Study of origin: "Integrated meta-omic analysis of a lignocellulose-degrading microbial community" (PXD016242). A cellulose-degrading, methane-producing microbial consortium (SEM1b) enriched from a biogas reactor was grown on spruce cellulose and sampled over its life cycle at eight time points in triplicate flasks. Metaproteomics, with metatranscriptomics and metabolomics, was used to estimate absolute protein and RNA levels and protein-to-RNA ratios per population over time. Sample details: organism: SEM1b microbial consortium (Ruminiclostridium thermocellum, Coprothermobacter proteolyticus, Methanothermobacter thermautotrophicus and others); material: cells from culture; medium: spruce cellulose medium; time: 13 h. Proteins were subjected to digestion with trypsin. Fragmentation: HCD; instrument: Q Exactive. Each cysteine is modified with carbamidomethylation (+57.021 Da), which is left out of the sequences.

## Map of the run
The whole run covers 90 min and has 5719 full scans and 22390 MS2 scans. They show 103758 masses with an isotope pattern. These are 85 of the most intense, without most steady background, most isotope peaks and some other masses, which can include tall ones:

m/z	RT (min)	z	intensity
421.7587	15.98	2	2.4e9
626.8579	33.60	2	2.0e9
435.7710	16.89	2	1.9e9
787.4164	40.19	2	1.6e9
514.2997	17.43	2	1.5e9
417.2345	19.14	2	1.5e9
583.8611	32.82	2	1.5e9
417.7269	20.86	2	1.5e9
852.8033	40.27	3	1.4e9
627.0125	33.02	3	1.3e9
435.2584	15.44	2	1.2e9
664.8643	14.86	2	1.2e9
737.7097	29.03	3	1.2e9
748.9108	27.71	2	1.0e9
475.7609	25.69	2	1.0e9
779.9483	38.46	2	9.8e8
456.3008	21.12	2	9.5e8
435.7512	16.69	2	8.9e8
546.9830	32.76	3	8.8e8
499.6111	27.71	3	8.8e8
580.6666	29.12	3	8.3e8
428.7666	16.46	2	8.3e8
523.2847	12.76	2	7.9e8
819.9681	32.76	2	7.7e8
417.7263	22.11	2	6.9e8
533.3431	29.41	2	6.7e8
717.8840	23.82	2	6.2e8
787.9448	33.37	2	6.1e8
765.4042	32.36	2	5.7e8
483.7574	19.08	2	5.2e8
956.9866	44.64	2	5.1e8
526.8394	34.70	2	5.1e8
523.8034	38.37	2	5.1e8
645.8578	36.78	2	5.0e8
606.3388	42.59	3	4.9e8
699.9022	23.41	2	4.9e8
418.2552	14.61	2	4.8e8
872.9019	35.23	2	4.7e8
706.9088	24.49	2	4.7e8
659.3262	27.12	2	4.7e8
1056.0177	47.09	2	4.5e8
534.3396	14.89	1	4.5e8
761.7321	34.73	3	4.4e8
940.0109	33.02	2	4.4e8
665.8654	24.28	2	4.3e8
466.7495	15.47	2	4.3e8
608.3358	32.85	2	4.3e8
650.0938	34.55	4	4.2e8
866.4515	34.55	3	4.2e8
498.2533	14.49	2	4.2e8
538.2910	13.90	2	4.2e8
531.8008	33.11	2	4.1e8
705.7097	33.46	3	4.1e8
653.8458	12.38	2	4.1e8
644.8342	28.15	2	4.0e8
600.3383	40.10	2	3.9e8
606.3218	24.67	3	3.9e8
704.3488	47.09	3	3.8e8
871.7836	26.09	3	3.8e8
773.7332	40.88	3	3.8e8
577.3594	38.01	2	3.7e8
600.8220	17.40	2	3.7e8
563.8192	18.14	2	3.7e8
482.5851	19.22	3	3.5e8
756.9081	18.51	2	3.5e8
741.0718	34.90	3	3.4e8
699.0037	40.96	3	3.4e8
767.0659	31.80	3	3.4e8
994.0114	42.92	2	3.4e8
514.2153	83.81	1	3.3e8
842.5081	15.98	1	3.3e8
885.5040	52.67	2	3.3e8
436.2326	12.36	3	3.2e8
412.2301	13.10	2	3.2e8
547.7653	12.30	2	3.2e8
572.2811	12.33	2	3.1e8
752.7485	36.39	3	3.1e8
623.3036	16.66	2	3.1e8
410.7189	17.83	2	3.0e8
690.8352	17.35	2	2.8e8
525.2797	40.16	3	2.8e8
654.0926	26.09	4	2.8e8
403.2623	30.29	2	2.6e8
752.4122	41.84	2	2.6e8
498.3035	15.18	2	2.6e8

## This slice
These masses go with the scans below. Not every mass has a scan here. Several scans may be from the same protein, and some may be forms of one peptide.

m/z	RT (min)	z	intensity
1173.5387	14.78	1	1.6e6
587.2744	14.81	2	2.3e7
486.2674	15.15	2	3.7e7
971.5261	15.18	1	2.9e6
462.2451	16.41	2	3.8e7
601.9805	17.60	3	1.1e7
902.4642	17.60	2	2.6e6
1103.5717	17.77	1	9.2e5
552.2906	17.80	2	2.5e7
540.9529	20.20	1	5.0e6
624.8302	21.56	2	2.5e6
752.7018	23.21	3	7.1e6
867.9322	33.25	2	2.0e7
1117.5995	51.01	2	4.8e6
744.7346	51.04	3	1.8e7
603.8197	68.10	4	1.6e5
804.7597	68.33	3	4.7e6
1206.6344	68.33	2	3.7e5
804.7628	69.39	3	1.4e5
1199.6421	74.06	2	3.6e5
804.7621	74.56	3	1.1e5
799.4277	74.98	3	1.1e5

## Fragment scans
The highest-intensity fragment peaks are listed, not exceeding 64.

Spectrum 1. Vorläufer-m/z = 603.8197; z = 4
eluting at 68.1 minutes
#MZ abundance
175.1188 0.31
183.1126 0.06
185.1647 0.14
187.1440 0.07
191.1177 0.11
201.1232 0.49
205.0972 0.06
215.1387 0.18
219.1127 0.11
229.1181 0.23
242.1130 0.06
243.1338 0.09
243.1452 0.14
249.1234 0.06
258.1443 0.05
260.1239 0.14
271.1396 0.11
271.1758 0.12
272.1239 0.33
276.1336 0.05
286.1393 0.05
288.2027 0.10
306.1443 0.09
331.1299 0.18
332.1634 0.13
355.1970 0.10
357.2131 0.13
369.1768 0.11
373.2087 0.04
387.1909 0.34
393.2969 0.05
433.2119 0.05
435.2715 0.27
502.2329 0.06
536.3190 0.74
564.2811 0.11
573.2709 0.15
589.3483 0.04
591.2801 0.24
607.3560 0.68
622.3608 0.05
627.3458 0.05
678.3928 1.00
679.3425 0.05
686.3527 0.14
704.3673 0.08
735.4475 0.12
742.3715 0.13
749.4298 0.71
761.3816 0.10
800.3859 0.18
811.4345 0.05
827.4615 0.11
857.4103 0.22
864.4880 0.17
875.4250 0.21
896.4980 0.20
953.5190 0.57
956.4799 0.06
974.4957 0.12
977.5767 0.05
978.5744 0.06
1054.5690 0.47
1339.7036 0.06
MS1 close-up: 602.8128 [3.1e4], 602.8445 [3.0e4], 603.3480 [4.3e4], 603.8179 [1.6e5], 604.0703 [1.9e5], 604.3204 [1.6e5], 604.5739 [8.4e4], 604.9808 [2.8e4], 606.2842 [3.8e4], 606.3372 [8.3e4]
Best candidate: SATLM(ox)ALGGGVVGDITGFAAATFLR (confidence 0.99)
Source protein: 3-dehydroquinate synthase (aroB, A3DDJ2, Acetivibrio thermocellus)
Fragment assignments:
175.1188	y1
288.2027	y2
435.2715	y3
536.3190	y4
607.3560	y5
678.3928	y6
749.4298	y7
896.4980	y8
953.5190	y9
1054.5690	y10
1339.7036	y13
260.1239	b3
373.2087	b4
591.2801	b6
704.3673	b7
761.3816	b8
875.4250	b10
974.4957	b11
271.1758	y2-NH3
589.3483	y5-H2O
242.1130	b3-H2O
355.1970	b4-H2O
502.2329	b5-H2O
573.2709	b6-H2O
686.3527	b7-H2O
811.4345	b10-CH4SO
857.4103	b10-H2O
956.4799	b11-H2O
187.1440	internal TL-CO
191.1177	internal FA-CO
201.1232	internal DI-CO
205.0972	internal GF
215.1387	internal TL
219.1127	internal FA
229.1181	internal DI
249.1234	internal TF
271.1396	internal GGGV
272.1239	internal VGD
276.1336	internal GFA
286.1393	internal GDI
306.1443	internal TGF
332.1634	internal LM(ox)A
433.2119	internal ATLM(ox)

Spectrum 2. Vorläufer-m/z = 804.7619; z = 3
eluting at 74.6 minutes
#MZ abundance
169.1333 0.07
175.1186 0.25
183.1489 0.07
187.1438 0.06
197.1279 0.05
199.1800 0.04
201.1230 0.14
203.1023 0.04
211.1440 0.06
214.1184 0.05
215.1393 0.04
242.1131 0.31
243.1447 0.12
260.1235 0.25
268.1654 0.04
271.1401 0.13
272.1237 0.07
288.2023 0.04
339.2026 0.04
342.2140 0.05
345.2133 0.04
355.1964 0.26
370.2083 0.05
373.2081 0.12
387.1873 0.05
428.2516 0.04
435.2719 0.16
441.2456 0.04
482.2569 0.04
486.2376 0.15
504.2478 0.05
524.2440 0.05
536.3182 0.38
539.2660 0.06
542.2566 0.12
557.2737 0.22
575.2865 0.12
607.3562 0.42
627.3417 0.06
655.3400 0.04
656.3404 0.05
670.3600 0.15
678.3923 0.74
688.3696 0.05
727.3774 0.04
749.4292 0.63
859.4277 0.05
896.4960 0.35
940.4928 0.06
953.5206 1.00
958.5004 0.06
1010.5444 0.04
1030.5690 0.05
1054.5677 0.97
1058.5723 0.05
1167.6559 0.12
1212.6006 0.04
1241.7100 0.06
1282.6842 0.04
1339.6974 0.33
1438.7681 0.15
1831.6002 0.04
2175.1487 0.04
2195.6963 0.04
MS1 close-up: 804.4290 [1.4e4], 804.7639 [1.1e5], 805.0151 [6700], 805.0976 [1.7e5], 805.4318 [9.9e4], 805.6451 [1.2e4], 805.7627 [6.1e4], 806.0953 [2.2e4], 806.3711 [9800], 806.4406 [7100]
Same neutral mass as scan 1, at another charge, but 6 min later. The peaks in common include scan 1's y4, y5, y6, y7, y8, y9, y10 and y13.
Best candidate: SATLM(ox)ALGGGVVGDITGFAAATFLR (confidence 0.99)
Source protein: 3-dehydroquinate synthase (aroB, A3DDJ2, Acetivibrio thermocellus)
Fragment assignments:
175.1186	y1
288.2023	y2
435.2719	y3
536.3182	y4
607.3562	y5
678.3923	y6
749.4292	y7
896.4960	y8
953.5206	y9
1054.5677	y10
1167.6559	y11
1282.6842	y12
1339.6974	y13
670.3600	y13^2
1438.7681	y14
260.1235	b3
373.2081	b4
242.1131	b3-H2O
355.1964	b4-H2O
345.2133	a4
187.1438	internal TL-CO
197.1279	internal TL-H2O
214.1184	internal GGV
215.1393	internal TL
271.1401	internal GGGV
272.1237	internal VGD
387.1873	internal GDIT

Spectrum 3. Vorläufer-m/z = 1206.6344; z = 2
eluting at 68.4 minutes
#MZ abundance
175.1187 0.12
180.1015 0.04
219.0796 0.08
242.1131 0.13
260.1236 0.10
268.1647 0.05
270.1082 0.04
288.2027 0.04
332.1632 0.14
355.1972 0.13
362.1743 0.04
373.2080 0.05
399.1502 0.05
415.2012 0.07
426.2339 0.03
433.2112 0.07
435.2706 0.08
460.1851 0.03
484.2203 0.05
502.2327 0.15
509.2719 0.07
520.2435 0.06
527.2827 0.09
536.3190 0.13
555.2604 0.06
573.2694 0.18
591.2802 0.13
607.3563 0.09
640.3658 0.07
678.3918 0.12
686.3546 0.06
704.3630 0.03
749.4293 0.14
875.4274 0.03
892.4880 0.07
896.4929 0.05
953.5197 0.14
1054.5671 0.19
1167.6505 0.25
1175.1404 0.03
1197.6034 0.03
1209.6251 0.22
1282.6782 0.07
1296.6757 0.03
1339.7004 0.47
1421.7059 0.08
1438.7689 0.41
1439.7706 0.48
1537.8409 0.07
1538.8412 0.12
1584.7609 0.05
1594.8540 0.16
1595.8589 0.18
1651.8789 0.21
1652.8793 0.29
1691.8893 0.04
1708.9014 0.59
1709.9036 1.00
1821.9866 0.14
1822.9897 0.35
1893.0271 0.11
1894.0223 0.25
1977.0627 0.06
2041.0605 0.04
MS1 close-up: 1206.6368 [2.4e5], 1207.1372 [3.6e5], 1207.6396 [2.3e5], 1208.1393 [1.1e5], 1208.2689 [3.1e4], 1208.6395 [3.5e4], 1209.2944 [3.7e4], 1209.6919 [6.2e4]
Same neutral mass as scan 1, at another charge and at about the same time. Shared peaks include that scan's y4, y5, y6, y7, y8, y9, y10 and y13.
Best candidate: SATLM(ox)ALGGGVVGDITGFAAATFLR (confidence 0.99)
Source protein: 3-dehydroquinate synthase (aroB, A3DDJ2, Acetivibrio thermocellus)
Fragment assignments:
175.1187	y1
288.2027	y2
435.2706	y3
536.3190	y4
607.3563	y5
678.3918	y6
749.4293	y7
896.4929	y8
953.5197	y9
1054.5671	y10
1167.6505	y11
1282.6782	y12
1339.7004	y13
1438.7689	y14
1537.8409	y15
1594.8540	y16
1651.8789	y17
1708.9014	y18
1821.9866	y19
1893.0271	y20
260.1236	b3
373.2080	b4
520.2435	b5
591.2802	b6
704.3630	b7
875.4274	b10
242.1131	b3-H2O
355.1972	b4-H2O
502.2327	b5-H2O
527.2827	b6-CH4SO
573.2694	b6-H2O
640.3658	b7-CH4SO
686.3546	b7-H2O
219.0796	internal M(ox)A
332.1632	internal LM(ox)A
362.1743	internal TLM(ox)
433.2112	internal ATLM(ox)
1439.7706	y14+i
1538.8412	y15+i
1595.8589	y16+i
1652.8793	y17+i
1709.9036	y18+i

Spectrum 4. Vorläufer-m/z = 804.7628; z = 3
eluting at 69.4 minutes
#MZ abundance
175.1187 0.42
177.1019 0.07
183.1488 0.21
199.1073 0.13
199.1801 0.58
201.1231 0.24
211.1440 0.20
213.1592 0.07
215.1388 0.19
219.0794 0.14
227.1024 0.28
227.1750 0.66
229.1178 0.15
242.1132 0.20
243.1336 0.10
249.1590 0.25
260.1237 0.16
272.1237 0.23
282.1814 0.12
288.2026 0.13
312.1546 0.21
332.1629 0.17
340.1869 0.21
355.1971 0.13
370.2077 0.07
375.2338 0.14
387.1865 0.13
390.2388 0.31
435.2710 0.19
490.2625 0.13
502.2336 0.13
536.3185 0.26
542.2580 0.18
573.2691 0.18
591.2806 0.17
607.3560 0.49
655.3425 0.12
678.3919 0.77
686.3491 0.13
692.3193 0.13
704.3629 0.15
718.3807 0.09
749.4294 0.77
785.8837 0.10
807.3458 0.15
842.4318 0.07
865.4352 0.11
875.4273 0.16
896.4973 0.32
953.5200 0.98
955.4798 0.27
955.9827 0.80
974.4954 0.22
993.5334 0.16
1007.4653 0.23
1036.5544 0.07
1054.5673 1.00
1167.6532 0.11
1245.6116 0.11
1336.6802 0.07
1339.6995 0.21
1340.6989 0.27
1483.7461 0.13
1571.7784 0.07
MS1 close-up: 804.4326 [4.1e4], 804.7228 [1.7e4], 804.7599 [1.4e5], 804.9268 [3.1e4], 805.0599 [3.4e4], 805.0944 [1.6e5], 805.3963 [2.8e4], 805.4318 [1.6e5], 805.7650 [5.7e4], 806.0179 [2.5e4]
The same precursor as scan 2, but 5 min earlier. The peaks in common include that scan's y5, y6, y7, y8, y9, y10, y11 and y13.
Best candidate: SATLM(ox)ALGGGVVGDITGFAAATFLR (confidence 0.90)
Source protein: 3-dehydroquinate synthase (aroB, A3DDJ2, Acetivibrio thermocellus)
Fragment assignments:
175.1187	y1
288.2026	y2
435.2710	y3
536.3185	y4
607.3560	y5
678.3919	y6
749.4294	y7
896.4973	y8
953.5200	y9
1054.5673	y10
1167.6532	y11
1339.6995	y13
718.3807	y22^3
260.1237	b3
591.2806	b6
704.3629	b7
875.4273	b10
974.4954	b11
1245.6116	b14
1036.5544	y10-H2O
242.1132	b3-H2O
355.1971	b4-H2O
502.2336	b5-H2O
573.2691	b6-H2O
686.3491	b7-H2O
201.1231	internal DI-CO
215.1388	internal TL
219.0794	internal M(ox)A
229.1178	internal DI
272.1237	internal VGD
332.1629	internal LM(ox)A
387.1865	internal GDIT
1340.6989	y13+i

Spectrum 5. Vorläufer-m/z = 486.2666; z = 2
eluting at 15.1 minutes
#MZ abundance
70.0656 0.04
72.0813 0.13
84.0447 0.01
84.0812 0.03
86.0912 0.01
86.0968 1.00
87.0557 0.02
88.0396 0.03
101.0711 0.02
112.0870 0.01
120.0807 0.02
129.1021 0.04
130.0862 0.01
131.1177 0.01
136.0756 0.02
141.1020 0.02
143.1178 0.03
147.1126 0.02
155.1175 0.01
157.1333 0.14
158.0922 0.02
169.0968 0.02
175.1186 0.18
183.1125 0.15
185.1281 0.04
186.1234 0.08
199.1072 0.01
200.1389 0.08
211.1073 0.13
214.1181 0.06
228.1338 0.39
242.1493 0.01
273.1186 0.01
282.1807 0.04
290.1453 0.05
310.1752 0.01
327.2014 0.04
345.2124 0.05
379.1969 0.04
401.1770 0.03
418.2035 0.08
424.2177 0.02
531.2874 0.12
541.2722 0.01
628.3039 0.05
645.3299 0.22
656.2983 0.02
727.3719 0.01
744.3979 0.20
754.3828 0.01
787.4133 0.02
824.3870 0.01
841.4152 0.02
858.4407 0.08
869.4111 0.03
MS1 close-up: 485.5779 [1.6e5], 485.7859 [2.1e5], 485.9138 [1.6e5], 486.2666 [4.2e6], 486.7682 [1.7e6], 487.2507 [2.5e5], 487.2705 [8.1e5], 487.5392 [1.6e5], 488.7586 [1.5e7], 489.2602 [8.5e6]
Best candidate: LNVNLQDR (confidence 0.99)
Source protein: 3-dehydroquinate synthase (aroB, A3DDJ2, Acetivibrio thermocellus)
Fragment assignments:
175.1186	y1
290.1453	y2
418.2035	y3
531.2874	y4
645.3299	y5
744.3979	y6
858.4407	y7
228.1338	b2
327.2014	b3
158.0922	y1-NH3
273.1186	y2-NH3
401.1770	y3-NH3
628.3039	y5-NH3
727.3719	y6-NH3
841.4152	y7-NH3
211.1073	b2-NH3
310.1752	b3-NH3
424.2177	b4-NH3
200.1389	a2
186.1234	internal NV-CO
214.1181	internal NV
242.1493	internal LQ
72.0813	immonium V
84.0447	immonium Q-NH3
86.0968	immonium L/I
87.0557	immonium N
88.0396	immonium D
101.0711	immonium Q
112.0870	immonium R-NH3

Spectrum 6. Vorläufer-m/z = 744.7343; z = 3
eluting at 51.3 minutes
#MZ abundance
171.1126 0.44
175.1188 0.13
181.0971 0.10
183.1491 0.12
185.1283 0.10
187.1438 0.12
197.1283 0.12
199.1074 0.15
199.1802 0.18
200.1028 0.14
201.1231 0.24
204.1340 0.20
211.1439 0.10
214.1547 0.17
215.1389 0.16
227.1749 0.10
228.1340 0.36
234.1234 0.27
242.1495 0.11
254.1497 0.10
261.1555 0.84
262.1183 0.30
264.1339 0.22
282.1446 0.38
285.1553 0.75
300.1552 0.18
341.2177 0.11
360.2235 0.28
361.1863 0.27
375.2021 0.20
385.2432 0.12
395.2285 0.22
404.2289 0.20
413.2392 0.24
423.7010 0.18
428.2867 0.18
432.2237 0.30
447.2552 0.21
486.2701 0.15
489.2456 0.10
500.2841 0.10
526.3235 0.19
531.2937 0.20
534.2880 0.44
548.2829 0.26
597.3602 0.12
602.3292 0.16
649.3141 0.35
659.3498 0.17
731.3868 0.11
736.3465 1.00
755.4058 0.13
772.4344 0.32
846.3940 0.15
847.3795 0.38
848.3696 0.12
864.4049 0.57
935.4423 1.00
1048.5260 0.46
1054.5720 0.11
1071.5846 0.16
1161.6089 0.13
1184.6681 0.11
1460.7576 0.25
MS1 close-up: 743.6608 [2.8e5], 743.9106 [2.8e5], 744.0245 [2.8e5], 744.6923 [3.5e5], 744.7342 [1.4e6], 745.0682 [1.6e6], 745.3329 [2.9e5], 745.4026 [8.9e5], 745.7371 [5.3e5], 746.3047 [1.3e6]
Best candidate: GINFVQIPTTLLAQSDSSVGGK (confidence 0.99)
Source protein: 3-dehydroquinate synthase (aroB, A3DDJ2, Acetivibrio thermocellus)
Fragment assignments:
204.1340	y2
261.1555	y3
360.2235	y4
447.2552	y5
534.2880	y6
649.3141	y7
736.3465	y8
864.4049	y9
935.4423	y10
1048.5260	y11
1161.6089	y12
1460.7576	y15
171.1126	b2
285.1553	b3
432.2237	b4
531.2937	b5
659.3498	b6
772.4344	b7
1071.5846	b10
1184.6681	b11
846.3940	y9-H2O
847.3795	y9-NH3
423.7010	y9-H2O^2
755.4058	b7-NH3
404.2289	a4
181.0971	internal PT-H2O
183.1491	internal IP-CO
185.1283	internal LA
187.1438	internal TL-CO
197.1283	internal TL-H2O
199.1074	internal PT
199.1802	internal LL-CO
200.1028	internal AQ
211.1439	internal IP
214.1547	internal QI-CO
215.1389	internal TL
227.1749	internal LL
228.1340	internal IN
234.1234	internal NF-CO
242.1495	internal QI
262.1183	internal NF
282.1446	internal PTT-H2O
300.1552	internal PTT
341.2177	internal VQI
361.1863	internal NFV
375.2021	internal INF
413.2392	internal IPTT
489.2456	internal NFVQ
526.3235	internal PTTLL
597.3602	internal PTTLLA

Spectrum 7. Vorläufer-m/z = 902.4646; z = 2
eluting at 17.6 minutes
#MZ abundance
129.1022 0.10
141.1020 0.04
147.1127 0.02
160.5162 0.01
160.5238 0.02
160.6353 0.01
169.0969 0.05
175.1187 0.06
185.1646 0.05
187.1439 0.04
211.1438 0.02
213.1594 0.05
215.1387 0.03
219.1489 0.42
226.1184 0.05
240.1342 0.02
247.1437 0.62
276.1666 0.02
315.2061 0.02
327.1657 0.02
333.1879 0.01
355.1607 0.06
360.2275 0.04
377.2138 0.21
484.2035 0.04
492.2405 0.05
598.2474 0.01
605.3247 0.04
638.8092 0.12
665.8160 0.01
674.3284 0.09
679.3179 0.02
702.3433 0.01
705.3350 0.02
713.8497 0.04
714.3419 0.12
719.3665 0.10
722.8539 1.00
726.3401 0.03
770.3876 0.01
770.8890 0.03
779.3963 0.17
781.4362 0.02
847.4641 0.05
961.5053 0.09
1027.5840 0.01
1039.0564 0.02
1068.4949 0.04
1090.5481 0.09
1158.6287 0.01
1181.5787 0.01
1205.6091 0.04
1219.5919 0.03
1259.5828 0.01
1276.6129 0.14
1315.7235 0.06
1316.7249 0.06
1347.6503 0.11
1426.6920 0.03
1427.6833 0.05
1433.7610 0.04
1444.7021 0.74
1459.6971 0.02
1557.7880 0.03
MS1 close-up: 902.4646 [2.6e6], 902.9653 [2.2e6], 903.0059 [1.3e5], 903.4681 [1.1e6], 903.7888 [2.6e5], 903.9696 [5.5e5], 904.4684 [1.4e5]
Best candidate: FVIPAGEENKNLDTTR (confidence 0.99)
Source protein: 3-dehydroquinate synthase (aroB, A3DDJ2, Acetivibrio thermocellus)
Fragment assignments:
175.1187	y1
276.1666	y2
377.2138	y3
492.2405	y4
605.3247	y5
719.3665	y6
847.4641	y7
961.5053	y8
1090.5481	y9
1219.5919	y10
1276.6129	y11
638.8092	y11^2
1347.6503	y12
674.3284	y12^2
1444.7021	y13
722.8539	y13^2
1557.7880	y14
779.3963	y14^2
247.1437	b2
360.2275	b3
702.3433	y6-NH3
1259.5828	y11-NH3
665.8160	y12-NH3^2
1426.6920	y13-H2O
1427.6833	y13-NH3
713.8497	y13-H2O^2
714.3419	y13-NH3^2
770.3876	y14-H2O^2
770.8890	y14-NH3^2
219.1489	a2
141.1020	internal PA-CO
169.0969	internal PA
185.1646	internal VI-CO
211.1438	internal IP
213.1594	internal VI
226.1184	internal PAG
355.1607	internal PAGE
484.2035	internal PAGEE
598.2474	internal PAGEEN

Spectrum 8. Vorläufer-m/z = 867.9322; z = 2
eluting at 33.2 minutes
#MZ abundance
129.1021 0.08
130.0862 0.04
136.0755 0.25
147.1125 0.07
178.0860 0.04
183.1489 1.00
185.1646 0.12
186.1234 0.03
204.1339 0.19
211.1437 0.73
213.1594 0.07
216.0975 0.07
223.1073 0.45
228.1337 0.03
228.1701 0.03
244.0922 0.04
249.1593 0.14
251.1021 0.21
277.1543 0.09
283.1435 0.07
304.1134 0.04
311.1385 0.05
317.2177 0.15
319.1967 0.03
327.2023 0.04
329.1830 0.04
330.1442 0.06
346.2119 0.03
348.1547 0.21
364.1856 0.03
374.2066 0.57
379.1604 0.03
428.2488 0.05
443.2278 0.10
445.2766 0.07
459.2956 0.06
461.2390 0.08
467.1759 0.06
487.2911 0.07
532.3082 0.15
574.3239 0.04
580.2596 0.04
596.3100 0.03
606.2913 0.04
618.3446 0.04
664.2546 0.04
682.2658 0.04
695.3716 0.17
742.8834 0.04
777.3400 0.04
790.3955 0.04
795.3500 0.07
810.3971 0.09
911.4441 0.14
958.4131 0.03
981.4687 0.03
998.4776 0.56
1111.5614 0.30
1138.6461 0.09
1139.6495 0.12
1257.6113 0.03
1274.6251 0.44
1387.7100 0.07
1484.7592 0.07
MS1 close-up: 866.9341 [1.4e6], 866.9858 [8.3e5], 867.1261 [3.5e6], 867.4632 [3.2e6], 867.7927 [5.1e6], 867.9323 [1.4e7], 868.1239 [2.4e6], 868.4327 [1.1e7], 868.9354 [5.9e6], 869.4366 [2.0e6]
Best candidate: SYPIYISTDYSQIGK (confidence 0.99)
Source protein: 3-dehydroquinate synthase (aroB, A3DDJ2, Acetivibrio thermocellus)
Fragment assignments:
147.1125	y1
204.1339	y2
317.2177	y3
445.2766	y4
532.3082	y5
695.3716	y6
810.3971	y7
911.4441	y8
998.4776	y9
1111.5614	y10
1274.6251	y11
1387.7100	y12
1484.7592	y13
742.8834	y13^2
251.1021	b2
348.1547	b3
461.2390	b4
129.1021	y1-H2O
130.0862	y1-NH3
186.1234	y2-H2O
428.2488	y4-NH3
330.1442	b3-H2O
443.2278	b4-H2O
606.2913	b5-H2O
223.1073	a2
183.1489	internal PI-CO
211.1437	internal PI
216.0975	internal SQ
249.1593	internal IY-CO
277.1543	internal IY
304.1134	internal STD
329.1830	internal SQI
364.1856	internal YIS
374.2066	internal YPI
379.1604	internal YSQ
467.1759	internal STDY
487.2911	internal PIYI
574.3239	internal PIYIS
136.0755	immonium Y

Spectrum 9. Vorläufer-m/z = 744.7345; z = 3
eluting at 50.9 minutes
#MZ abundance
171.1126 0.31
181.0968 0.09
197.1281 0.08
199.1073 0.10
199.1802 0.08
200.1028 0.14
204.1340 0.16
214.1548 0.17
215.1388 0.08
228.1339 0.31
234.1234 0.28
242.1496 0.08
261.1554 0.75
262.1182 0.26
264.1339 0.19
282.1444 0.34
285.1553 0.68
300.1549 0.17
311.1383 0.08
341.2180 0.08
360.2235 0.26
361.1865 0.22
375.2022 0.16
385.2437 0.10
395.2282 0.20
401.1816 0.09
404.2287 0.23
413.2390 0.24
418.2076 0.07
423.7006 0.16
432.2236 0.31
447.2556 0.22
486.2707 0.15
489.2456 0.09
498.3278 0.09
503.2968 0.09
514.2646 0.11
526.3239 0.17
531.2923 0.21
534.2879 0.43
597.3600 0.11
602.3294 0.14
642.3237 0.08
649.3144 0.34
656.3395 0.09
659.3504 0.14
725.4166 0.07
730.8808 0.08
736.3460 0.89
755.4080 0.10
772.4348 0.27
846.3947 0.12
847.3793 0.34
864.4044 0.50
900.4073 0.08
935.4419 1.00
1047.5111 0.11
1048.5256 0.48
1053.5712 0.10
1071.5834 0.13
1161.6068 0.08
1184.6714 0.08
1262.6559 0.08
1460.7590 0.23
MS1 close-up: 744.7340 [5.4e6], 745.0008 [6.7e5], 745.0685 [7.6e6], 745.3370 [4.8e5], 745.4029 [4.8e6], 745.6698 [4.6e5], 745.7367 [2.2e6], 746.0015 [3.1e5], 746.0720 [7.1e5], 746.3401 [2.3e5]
The same precursor as scan 6 and at about the same time. Shared peaks include scan 6's y6, y7, y8, y9, y10, y11, y12 and y15.
Best candidate: GINFVQIPTTLLAQSDSSVGGK (confidence 0.99)
Source protein: 3-dehydroquinate synthase (aroB, A3DDJ2, Acetivibrio thermocellus)
Fragment assignments:
204.1340	y2
261.1554	y3
360.2235	y4
447.2556	y5
534.2879	y6
649.3144	y7
736.3460	y8
864.4044	y9
935.4419	y10
1048.5256	y11
1161.6068	y12
1262.6559	y13
1460.7590	y15
730.8808	y15^2
171.1126	b2
285.1553	b3
432.2236	b4
531.2923	b5
659.3504	b6
772.4348	b7
1071.5834	b10
1184.6714	b11
846.3947	y9-H2O
847.3793	y9-NH3
423.7006	y9-H2O^2
514.2646	b5-NH3
642.3237	b6-NH3
755.4080	b7-NH3
1053.5712	b10-H2O
404.2287	a4
503.2968	a5
181.0968	internal PT-H2O
197.1281	internal TL-H2O
199.1073	internal PT
200.1028	internal AQ
214.1548	internal QI-CO
215.1388	internal TL
228.1339	internal IN
234.1234	internal NF-CO
242.1496	internal QI
262.1182	internal NF
282.1444	internal PTT-H2O
300.1549	internal PTT
341.2180	internal VQI
361.1865	internal NFV
375.2022	internal INF
413.2390	internal IPTT
489.2456	internal NFVQ
526.3239	internal PTTLL
597.3600	internal PTTLLA

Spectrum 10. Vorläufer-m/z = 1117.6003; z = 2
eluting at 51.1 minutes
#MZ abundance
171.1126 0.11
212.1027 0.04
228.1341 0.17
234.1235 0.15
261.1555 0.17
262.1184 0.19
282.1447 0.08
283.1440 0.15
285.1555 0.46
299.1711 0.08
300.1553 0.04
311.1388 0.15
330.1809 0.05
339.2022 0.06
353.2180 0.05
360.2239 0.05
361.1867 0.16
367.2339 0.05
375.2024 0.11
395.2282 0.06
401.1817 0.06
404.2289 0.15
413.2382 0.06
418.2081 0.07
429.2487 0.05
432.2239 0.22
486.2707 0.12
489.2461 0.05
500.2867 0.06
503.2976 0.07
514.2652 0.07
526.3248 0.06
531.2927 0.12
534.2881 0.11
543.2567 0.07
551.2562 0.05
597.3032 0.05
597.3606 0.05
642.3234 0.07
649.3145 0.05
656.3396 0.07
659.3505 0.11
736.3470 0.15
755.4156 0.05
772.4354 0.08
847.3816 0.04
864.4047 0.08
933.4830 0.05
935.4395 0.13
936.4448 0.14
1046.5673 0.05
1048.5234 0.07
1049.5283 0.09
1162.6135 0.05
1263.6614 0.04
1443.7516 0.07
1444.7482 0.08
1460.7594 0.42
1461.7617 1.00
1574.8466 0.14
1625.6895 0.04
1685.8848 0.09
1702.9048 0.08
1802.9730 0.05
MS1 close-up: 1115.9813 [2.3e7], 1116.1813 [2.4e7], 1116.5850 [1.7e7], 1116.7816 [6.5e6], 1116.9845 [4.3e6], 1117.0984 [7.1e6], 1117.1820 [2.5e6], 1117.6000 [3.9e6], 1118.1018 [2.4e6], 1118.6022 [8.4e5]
Best candidate: GINFVQIPTTLLAQSDSSVGGK isolated at M+2 (confidence 0.99)
Source protein: 3-dehydroquinate synthase (aroB, A3DDJ2, Acetivibrio thermocellus)
Fragment assignments:
261.1555	y3
360.2239	y4
534.2881	y6
649.3145	y7
736.3470	y8
864.4047	y9
935.4395	y10
1048.5234	y11
1460.7594	y15
171.1126	b2
285.1555	b3
432.2239	b4
531.2927	b5
659.3505	b6
772.4354	b7
429.2487	y5-H2O
847.3816	y9-NH3
514.2652	b5-NH3
642.3234	b6-NH3
404.2289	a4
503.2976	a5
282.1447	internal PTT-H2O
300.1553	internal PTT
339.2022	internal QIP
361.1867	internal NFV
375.2024	internal INF
413.2382	internal IPTT
489.2461	internal NFVQ
526.3248	internal PTTLL
597.3606	internal PTTLLA
936.4448	y10+i
1049.5283	y11+i
1461.7617	y15+i

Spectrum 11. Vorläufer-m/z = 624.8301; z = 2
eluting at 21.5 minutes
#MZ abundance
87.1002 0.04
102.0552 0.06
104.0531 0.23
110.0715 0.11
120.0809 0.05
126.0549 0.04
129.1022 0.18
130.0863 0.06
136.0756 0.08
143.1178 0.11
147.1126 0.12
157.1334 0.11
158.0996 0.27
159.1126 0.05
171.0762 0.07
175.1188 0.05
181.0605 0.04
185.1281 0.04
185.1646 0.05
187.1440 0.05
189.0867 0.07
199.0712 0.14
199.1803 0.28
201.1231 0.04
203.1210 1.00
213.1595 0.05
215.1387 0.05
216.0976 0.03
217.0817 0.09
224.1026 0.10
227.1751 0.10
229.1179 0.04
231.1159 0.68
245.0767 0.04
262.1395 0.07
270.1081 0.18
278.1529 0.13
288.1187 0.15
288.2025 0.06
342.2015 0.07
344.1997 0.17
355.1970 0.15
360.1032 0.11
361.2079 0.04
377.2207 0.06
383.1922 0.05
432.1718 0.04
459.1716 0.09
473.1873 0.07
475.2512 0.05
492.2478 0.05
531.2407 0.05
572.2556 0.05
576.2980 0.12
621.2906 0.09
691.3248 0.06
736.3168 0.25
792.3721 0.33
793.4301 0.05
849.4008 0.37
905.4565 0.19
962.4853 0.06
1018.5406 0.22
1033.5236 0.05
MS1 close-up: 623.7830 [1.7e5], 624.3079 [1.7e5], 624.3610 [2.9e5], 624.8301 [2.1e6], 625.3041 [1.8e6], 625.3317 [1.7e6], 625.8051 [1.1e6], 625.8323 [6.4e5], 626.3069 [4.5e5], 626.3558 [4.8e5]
Best candidate: MVLITDTNVDK (confidence 0.99)
Source protein: 3-dehydroquinate synthase (aroB, A3DDJ2, Acetivibrio thermocellus)
Fragment assignments:
147.1126	y1
262.1395	y2
361.2079	y3
475.2512	y4
576.2980	y5
691.3248	y6
792.3721	y7
905.4565	y8
1018.5406	y9
231.1159	b2
344.1997	b3
129.1022	y1-H2O
130.0863	y1-NH3
203.1210	a2
185.1646	internal VL-CO
187.1440	internal IT-CO
199.1803	internal LI-CO
213.1595	internal VL
215.1387	internal IT
216.0976	internal TN
227.1751	internal LI
432.1718	internal TDTN
104.0531	immonium M
Probably co-isolated: ESAIIDEDVMK (2+), giving b2 217.0817, y2 278.1529, b3 288.1187, y3 377.2207, y4 492.2478, y5 621.2906, y6 736.3168, y7 849.4008, y8 962.4853, y9 1033.5236

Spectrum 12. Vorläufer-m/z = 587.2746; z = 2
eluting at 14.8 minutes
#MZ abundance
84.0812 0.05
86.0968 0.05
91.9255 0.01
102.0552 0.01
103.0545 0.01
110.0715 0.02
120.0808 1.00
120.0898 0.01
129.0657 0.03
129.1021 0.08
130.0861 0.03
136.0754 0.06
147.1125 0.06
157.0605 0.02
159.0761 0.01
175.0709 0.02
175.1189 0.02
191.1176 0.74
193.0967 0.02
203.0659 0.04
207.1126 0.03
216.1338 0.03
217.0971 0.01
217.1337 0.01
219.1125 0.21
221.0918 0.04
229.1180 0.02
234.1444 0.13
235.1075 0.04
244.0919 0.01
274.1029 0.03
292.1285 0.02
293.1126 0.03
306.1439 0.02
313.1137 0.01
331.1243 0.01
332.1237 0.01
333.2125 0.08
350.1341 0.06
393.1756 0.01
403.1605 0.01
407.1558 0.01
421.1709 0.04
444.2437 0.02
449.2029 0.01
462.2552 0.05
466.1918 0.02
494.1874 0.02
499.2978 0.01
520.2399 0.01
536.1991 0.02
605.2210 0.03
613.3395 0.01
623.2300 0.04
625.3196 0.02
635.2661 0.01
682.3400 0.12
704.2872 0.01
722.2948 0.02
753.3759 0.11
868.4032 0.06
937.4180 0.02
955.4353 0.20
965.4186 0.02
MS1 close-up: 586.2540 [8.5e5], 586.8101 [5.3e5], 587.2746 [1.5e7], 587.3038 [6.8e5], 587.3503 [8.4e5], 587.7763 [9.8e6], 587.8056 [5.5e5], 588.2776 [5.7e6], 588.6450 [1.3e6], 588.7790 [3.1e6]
Best candidate: AFSDAGYEVSK (confidence 0.99)
Source protein: 3-dehydroquinate synthase (aroB, A3DDJ2, Acetivibrio thermocellus)
Fragment assignments:
147.1125	y1
234.1444	y2
333.2125	y3
462.2552	y4
625.3196	y5
682.3400	y6
753.3759	y7
868.4032	y8
955.4353	y9
219.1125	b2
306.1439	b3
421.1709	b4
129.1021	y1-H2O
130.0861	y1-NH3
216.1338	y2-H2O
444.2437	y4-H2O
937.4180	y9-H2O
403.1605	b4-H2O
191.1176	a2
393.1756	a4
129.0657	internal AG
175.0709	internal SD-CO
193.0967	internal GY-CO
203.0659	internal SD
207.1126	internal FS-CO
217.0971	internal FS-H2O
221.0918	internal GY
229.1180	internal EV
235.1075	internal FS
244.0919	internal DAG
274.1029	internal SDA
292.1285	internal AGY
293.1126	internal YE
331.1243	internal SDAG
332.1237	internal FSD-H2O
350.1341	internal FSD
407.1558	internal DAGY
449.2029	internal GYEV
84.0812	immonium K-NH3
102.0552	immonium E
120.0808	immonium F
136.0754	immonium Y

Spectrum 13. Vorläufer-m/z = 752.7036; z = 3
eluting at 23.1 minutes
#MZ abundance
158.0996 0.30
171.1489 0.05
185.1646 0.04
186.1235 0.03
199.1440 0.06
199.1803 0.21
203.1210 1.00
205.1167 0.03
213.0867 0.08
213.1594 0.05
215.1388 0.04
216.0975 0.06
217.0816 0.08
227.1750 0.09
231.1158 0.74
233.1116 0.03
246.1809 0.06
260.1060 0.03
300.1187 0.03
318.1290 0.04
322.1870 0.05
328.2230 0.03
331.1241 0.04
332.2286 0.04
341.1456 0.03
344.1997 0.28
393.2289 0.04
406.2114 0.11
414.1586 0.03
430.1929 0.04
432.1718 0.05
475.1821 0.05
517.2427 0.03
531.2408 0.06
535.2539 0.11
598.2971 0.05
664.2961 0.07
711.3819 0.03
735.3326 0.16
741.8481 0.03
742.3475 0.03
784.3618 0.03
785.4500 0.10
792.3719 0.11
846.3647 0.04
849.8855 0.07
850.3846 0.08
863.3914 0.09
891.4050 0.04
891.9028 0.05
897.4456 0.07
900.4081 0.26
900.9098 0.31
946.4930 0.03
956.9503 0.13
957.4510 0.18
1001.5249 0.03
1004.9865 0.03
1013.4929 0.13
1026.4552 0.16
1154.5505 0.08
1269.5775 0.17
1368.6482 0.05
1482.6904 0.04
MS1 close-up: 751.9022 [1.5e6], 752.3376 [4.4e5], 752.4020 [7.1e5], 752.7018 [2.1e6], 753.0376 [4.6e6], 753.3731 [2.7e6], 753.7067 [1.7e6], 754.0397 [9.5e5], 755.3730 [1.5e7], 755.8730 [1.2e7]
Compared with scan 11, this peptide measures about 1007.44 Da heavier. Recurring here: scan 11's b2 and b3. Moved by the same mass: that scan's y1 to 1154.5505 (y9 here), y2 to 1269.5775 (y10 here), y3 to 1368.6482 (y11 here), y4 to 1482.6904 (y12 here).
Best candidate: MVLITDTNVDKYQAEECVK (confidence 0.99)
Source protein: 3-dehydroquinate synthase (aroB, A3DDJ2, Acetivibrio thermocellus)
Fragment assignments:
246.1809	y2
406.2114	y3
535.2539	y4
664.2961	y5
735.3326	y6
863.3914	y7
1026.4552	y8
1154.5505	y9
1269.5775	y10
1368.6482	y11
1482.6904	y12
741.8481	y12^2
792.3719	y13^2
849.8855	y14^2
900.4081	y15^2
956.9503	y16^2
1013.4929	y17^2
231.1158	b2
344.1997	b3
517.2427	y4-H2O
846.3647	y7-NH3
891.4050	y15-H2O^2
891.9028	y15-NH3^2
1004.9865	y17-NH3^2
203.1210	a2
185.1646	internal VL-CO
199.1803	internal LI-CO
213.1594	internal VL
215.1388	internal IT
216.0975	internal TN
217.0816	internal TD
227.1750	internal LI
260.1060	internal CV
300.1187	internal TDT-H2O
318.1290	internal TDT
328.2230	internal LIT
331.1241	internal DTN
430.1929	internal DTNV
432.1718	internal TDTN
742.3475	y12^2+i
850.3846	y14^2+i
900.9098	y15^2+i
957.4510	y16^2+i

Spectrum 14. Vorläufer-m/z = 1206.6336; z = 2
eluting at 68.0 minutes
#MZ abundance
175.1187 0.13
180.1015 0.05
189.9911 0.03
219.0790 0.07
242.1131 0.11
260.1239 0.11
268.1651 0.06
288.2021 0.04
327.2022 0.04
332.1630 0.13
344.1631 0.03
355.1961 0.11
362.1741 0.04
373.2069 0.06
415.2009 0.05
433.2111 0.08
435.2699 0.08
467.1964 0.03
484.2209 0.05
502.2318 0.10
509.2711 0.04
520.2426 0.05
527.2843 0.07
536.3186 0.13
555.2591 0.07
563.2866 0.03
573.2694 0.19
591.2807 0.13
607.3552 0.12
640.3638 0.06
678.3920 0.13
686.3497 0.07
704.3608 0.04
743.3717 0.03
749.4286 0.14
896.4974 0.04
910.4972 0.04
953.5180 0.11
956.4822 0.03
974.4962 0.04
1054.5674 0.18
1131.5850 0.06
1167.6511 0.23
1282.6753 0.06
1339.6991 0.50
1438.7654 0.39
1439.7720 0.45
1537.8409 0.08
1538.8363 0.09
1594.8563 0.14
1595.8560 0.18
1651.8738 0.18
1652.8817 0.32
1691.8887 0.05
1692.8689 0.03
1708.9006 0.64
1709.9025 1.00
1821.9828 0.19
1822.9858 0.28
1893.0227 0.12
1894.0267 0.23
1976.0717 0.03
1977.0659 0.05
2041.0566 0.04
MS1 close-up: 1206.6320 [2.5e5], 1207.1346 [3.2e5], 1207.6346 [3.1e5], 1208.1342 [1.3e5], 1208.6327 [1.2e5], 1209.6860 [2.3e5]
The same precursor as scan 3 and at about the same time. Shared peaks include that scan's y13, y14, y15, y16, y17, y18, y19 and y20.
Best candidate: SATLM(ox)ALGGGVVGDITGFAAATFLR (confidence 0.99)
Source protein: 3-dehydroquinate synthase (aroB, A3DDJ2, Acetivibrio thermocellus)
Fragment assignments:
175.1187	y1
288.2021	y2
435.2699	y3
536.3186	y4
607.3552	y5
678.3920	y6
749.4286	y7
896.4974	y8
953.5180	y9
1054.5674	y10
1167.6511	y11
1282.6753	y12
1339.6991	y13
1438.7654	y14
1537.8409	y15
1594.8563	y16
1651.8738	y17
1708.9006	y18
1821.9828	y19
1893.0227	y20
260.1239	b3
373.2069	b4
520.2426	b5
591.2807	b6
704.3608	b7
974.4962	b11
242.1131	b3-H2O
355.1961	b4-H2O
502.2318	b5-H2O
527.2843	b6-CH4SO
573.2694	b6-H2O
640.3638	b7-CH4SO
686.3497	b7-H2O
743.3717	b8-H2O
910.4972	b11-CH4SO
956.4822	b11-H2O
563.2866	a6
219.0790	internal M(ox)A
332.1630	internal LM(ox)A
344.1631	internal TLM(ox)-H2O
362.1741	internal TLM(ox)
433.2111	internal ATLM(ox)
1439.7720	y14+i
1538.8363	y15+i
1595.8560	y16+i
1652.8817	y17+i
1709.9025	y18+i
1822.9858	y19+i
1894.0267	y20+i

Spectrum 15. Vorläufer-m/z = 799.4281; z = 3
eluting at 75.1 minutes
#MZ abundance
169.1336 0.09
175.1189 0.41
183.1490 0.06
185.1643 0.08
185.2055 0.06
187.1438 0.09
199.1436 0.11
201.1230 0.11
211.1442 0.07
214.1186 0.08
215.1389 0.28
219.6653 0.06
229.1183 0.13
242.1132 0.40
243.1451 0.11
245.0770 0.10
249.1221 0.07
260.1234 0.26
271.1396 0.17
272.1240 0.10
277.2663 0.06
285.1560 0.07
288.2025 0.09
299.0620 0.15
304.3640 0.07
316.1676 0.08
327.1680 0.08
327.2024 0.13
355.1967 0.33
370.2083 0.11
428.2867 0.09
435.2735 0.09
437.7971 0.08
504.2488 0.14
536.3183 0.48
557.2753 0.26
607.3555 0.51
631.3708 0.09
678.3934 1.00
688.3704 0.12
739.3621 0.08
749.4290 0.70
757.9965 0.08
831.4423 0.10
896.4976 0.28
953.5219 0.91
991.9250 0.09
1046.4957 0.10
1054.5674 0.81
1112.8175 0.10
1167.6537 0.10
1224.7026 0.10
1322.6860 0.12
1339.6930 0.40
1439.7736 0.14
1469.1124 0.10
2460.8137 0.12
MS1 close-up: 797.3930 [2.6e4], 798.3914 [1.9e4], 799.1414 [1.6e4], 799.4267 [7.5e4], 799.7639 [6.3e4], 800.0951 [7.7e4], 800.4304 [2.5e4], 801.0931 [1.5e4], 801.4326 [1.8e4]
Against scan 1, this peptide measures about 15.99 Da lighter. Shared peaks include that scan's y4, y5, y6, y7, y8, y9, y10 and y13. Shifted by that mass: scan 1's b7 to 688.3704.
Best candidate: SATLMALGGGVVGDITGFAAATFLR (confidence 0.99)
Source protein: 3-dehydroquinate synthase (aroB, A3DDJ2, Acetivibrio thermocellus)
Fragment assignments:
175.1189	y1
288.2025	y2
435.2735	y3
536.3183	y4
607.3555	y5
678.3934	y6
749.4290	y7
896.4976	y8
953.5219	y9
1054.5674	y10
1167.6537	y11
1339.6930	y13
260.1234	b3
504.2488	b5
688.3704	b7
242.1132	b3-H2O
355.1967	b4-H2O
557.2753	b6-H2O
187.1438	internal TL-CO
199.1436	internal VV
201.1230	internal DI-CO
214.1186	internal GGV
215.1389	internal TL
229.1183	internal DI
249.1221	internal TF
271.1396	internal GGGV
272.1240	internal VGD
285.1560	internal LGGG
316.1676	internal LMA

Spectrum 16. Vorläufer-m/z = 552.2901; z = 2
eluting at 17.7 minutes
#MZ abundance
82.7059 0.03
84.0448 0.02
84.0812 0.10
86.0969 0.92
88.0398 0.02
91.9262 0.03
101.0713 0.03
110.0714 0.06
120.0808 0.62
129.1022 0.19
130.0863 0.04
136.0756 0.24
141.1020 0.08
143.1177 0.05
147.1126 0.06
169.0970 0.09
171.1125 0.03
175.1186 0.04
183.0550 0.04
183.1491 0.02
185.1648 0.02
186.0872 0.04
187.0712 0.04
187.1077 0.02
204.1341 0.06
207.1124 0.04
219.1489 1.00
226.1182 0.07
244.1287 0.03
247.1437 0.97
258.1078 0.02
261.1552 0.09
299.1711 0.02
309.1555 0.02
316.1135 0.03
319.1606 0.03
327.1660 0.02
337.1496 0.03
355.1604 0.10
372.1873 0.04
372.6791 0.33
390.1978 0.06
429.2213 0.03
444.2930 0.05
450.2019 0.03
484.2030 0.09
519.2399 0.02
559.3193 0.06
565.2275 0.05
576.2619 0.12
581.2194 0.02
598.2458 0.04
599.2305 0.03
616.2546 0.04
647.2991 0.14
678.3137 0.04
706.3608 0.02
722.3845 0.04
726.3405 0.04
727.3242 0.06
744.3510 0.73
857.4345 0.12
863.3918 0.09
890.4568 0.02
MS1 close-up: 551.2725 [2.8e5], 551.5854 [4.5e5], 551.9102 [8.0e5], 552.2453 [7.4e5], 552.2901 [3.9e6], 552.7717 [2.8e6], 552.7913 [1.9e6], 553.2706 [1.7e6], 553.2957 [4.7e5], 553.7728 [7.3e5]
Against scan 7, the neutral mass is about 700.35 Da lighter. The peaks in common include scan 7's b2. Shifted by that mass: that scan's y7 to 147.1126 (y1 here), y8 to 261.1552 (y2 here), y9 to 390.1978 (y3 here), y10 to 519.2399 (y4 here), y11 to 576.2619 (y5 here).
Best candidate: FVIPAGEENK (confidence 0.99)
Source protein: 3-dehydroquinate synthase (aroB, A3DDJ2, Acetivibrio thermocellus)
Fragment assignments:
147.1126	y1
261.1552	y2
390.1978	y3
519.2399	y4
576.2619	y5
647.2991	y6
744.3510	y7
372.6791	y7^2
857.4345	y8
429.2213	y8^2
247.1437	b2
129.1022	y1-H2O
130.0863	y1-NH3
244.1287	y2-NH3
372.1873	y3-H2O
726.3405	y7-H2O
727.3242	y7-NH3
219.1489	a2
141.1020	internal PA-CO
169.0970	internal PA
187.0712	internal GE
226.1182	internal PAG
258.1078	internal AGE
316.1135	internal GEE
355.1604	internal PAGE
484.2030	internal PAGEE
598.2458	internal PAGEEN
84.0448	immonium E-H2O
84.0812	immonium K-NH3
86.0969	immonium L/I
120.0808	immonium F

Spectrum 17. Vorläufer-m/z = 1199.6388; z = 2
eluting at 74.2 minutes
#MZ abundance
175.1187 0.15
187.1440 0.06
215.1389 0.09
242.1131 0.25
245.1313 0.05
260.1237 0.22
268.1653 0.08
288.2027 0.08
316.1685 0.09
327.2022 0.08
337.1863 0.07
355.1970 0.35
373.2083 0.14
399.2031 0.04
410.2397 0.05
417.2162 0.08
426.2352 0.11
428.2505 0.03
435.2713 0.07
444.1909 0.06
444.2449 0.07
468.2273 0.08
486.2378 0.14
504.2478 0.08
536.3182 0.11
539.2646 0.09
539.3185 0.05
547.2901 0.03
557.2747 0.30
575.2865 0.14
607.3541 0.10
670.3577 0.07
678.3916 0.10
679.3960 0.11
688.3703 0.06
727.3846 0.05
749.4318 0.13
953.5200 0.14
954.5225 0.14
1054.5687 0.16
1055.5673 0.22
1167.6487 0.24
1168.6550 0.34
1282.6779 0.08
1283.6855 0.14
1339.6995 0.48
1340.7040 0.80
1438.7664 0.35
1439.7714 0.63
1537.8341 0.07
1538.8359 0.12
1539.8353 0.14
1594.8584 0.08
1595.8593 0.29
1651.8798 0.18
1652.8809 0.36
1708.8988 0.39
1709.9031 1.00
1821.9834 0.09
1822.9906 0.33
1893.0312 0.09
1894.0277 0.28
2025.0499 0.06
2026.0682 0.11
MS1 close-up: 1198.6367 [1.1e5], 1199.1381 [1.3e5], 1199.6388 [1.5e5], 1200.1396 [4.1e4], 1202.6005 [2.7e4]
Best candidate: SATLMALGGGVVGDITGFAAATFLR isolated at M+2 (confidence 0.99)
Source protein: 3-dehydroquinate synthase (aroB, A3DDJ2, Acetivibrio thermocellus)
Fragment assignments:
175.1187	y1
288.2027	y2
435.2713	y3
536.3182	y4
607.3541	y5
678.3916	y6
749.4318	y7
953.5200	y9
1054.5687	y10
1167.6487	y11
1282.6779	y12
1339.6995	y13
670.3577	y13^2
1438.7664	y14
1537.8341	y15
1594.8584	y16
1651.8798	y17
1708.8988	y18
1821.9834	y19
1893.0312	y20
260.1237	b3
373.2083	b4
504.2478	b5
575.2865	b6
688.3703	b7
242.1131	b3-H2O
355.1970	b4-H2O
486.2378	b5-H2O
557.2747	b6-H2O
727.3846	b8-H2O
547.2901	a6
187.1440	internal TL-CO
215.1389	internal TL
245.1313	internal LM
316.1685	internal LMA
417.2162	internal ATLM
679.3960	y6+i
954.5225	y9+i
1055.5673	y10+i
1168.6550	y11+i
1283.6855	y12+i
1340.7040	y13+i
1439.7714	y14+i
1538.8359	y15+i
1539.8353	y15+2i
1595.8593	y16+i
1652.8809	y17+i
1709.9031	y18+i
1822.9906	y19+i
1894.0277	y20+i

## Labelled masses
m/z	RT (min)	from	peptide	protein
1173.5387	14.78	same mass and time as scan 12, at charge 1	AFSDAGYEVSK	aroB
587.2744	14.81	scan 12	AFSDAGYEVSK	aroB
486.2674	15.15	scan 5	LNVNLQDR	aroB
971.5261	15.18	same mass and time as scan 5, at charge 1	LNVNLQDR	aroB
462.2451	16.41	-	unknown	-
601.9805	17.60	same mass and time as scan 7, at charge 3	FVIPAGEENKNLDTTR	aroB
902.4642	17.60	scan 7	FVIPAGEENKNLDTTR	aroB
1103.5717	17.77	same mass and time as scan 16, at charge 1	FVIPAGEENK	aroB
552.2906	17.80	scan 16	FVIPAGEENK	aroB
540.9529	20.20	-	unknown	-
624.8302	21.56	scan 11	MVLITDTNVDK	aroB
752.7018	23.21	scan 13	MVLITDTNVDKYQAEECVK	aroB
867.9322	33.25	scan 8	SYPIYISTDYSQIGK	aroB
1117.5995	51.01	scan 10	GINFVQIPTTLLAQSDSSVGGK isolated at M+2	aroB
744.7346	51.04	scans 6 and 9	GINFVQIPTTLLAQSDSSVGGK	aroB
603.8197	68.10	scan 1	SATLM(ox)ALGGGVVGDITGFAAATFLR	aroB
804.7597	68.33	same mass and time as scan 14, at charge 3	SATLM(ox)ALGGGVVGDITGFAAATFLR	aroB
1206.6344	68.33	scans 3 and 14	SATLM(ox)ALGGGVVGDITGFAAATFLR	aroB
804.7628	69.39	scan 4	SATLM(ox)ALGGGVVGDITGFAAATFLR	aroB
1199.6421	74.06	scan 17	SATLMALGGGVVGDITGFAAATFLR isolated at M+2	aroB
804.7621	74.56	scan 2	SATLM(ox)ALGGGVVGDITGFAAATFLR	aroB
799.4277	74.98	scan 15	SATLMALGGGVVGDITGFAAATFLR	aroB

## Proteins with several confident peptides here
- Scans 1, 2, 3, 4, 5, 6, 7, 8, 9, 10, 11, 12, 13, 14, 15, 16 and 17: 9 peptides of 3-dehydroquinate synthase (aroB, A3DDJ2, Acetivibrio thermocellus). These scans cover residues 4-26, 37-82 and 96-142 of its 360 residues.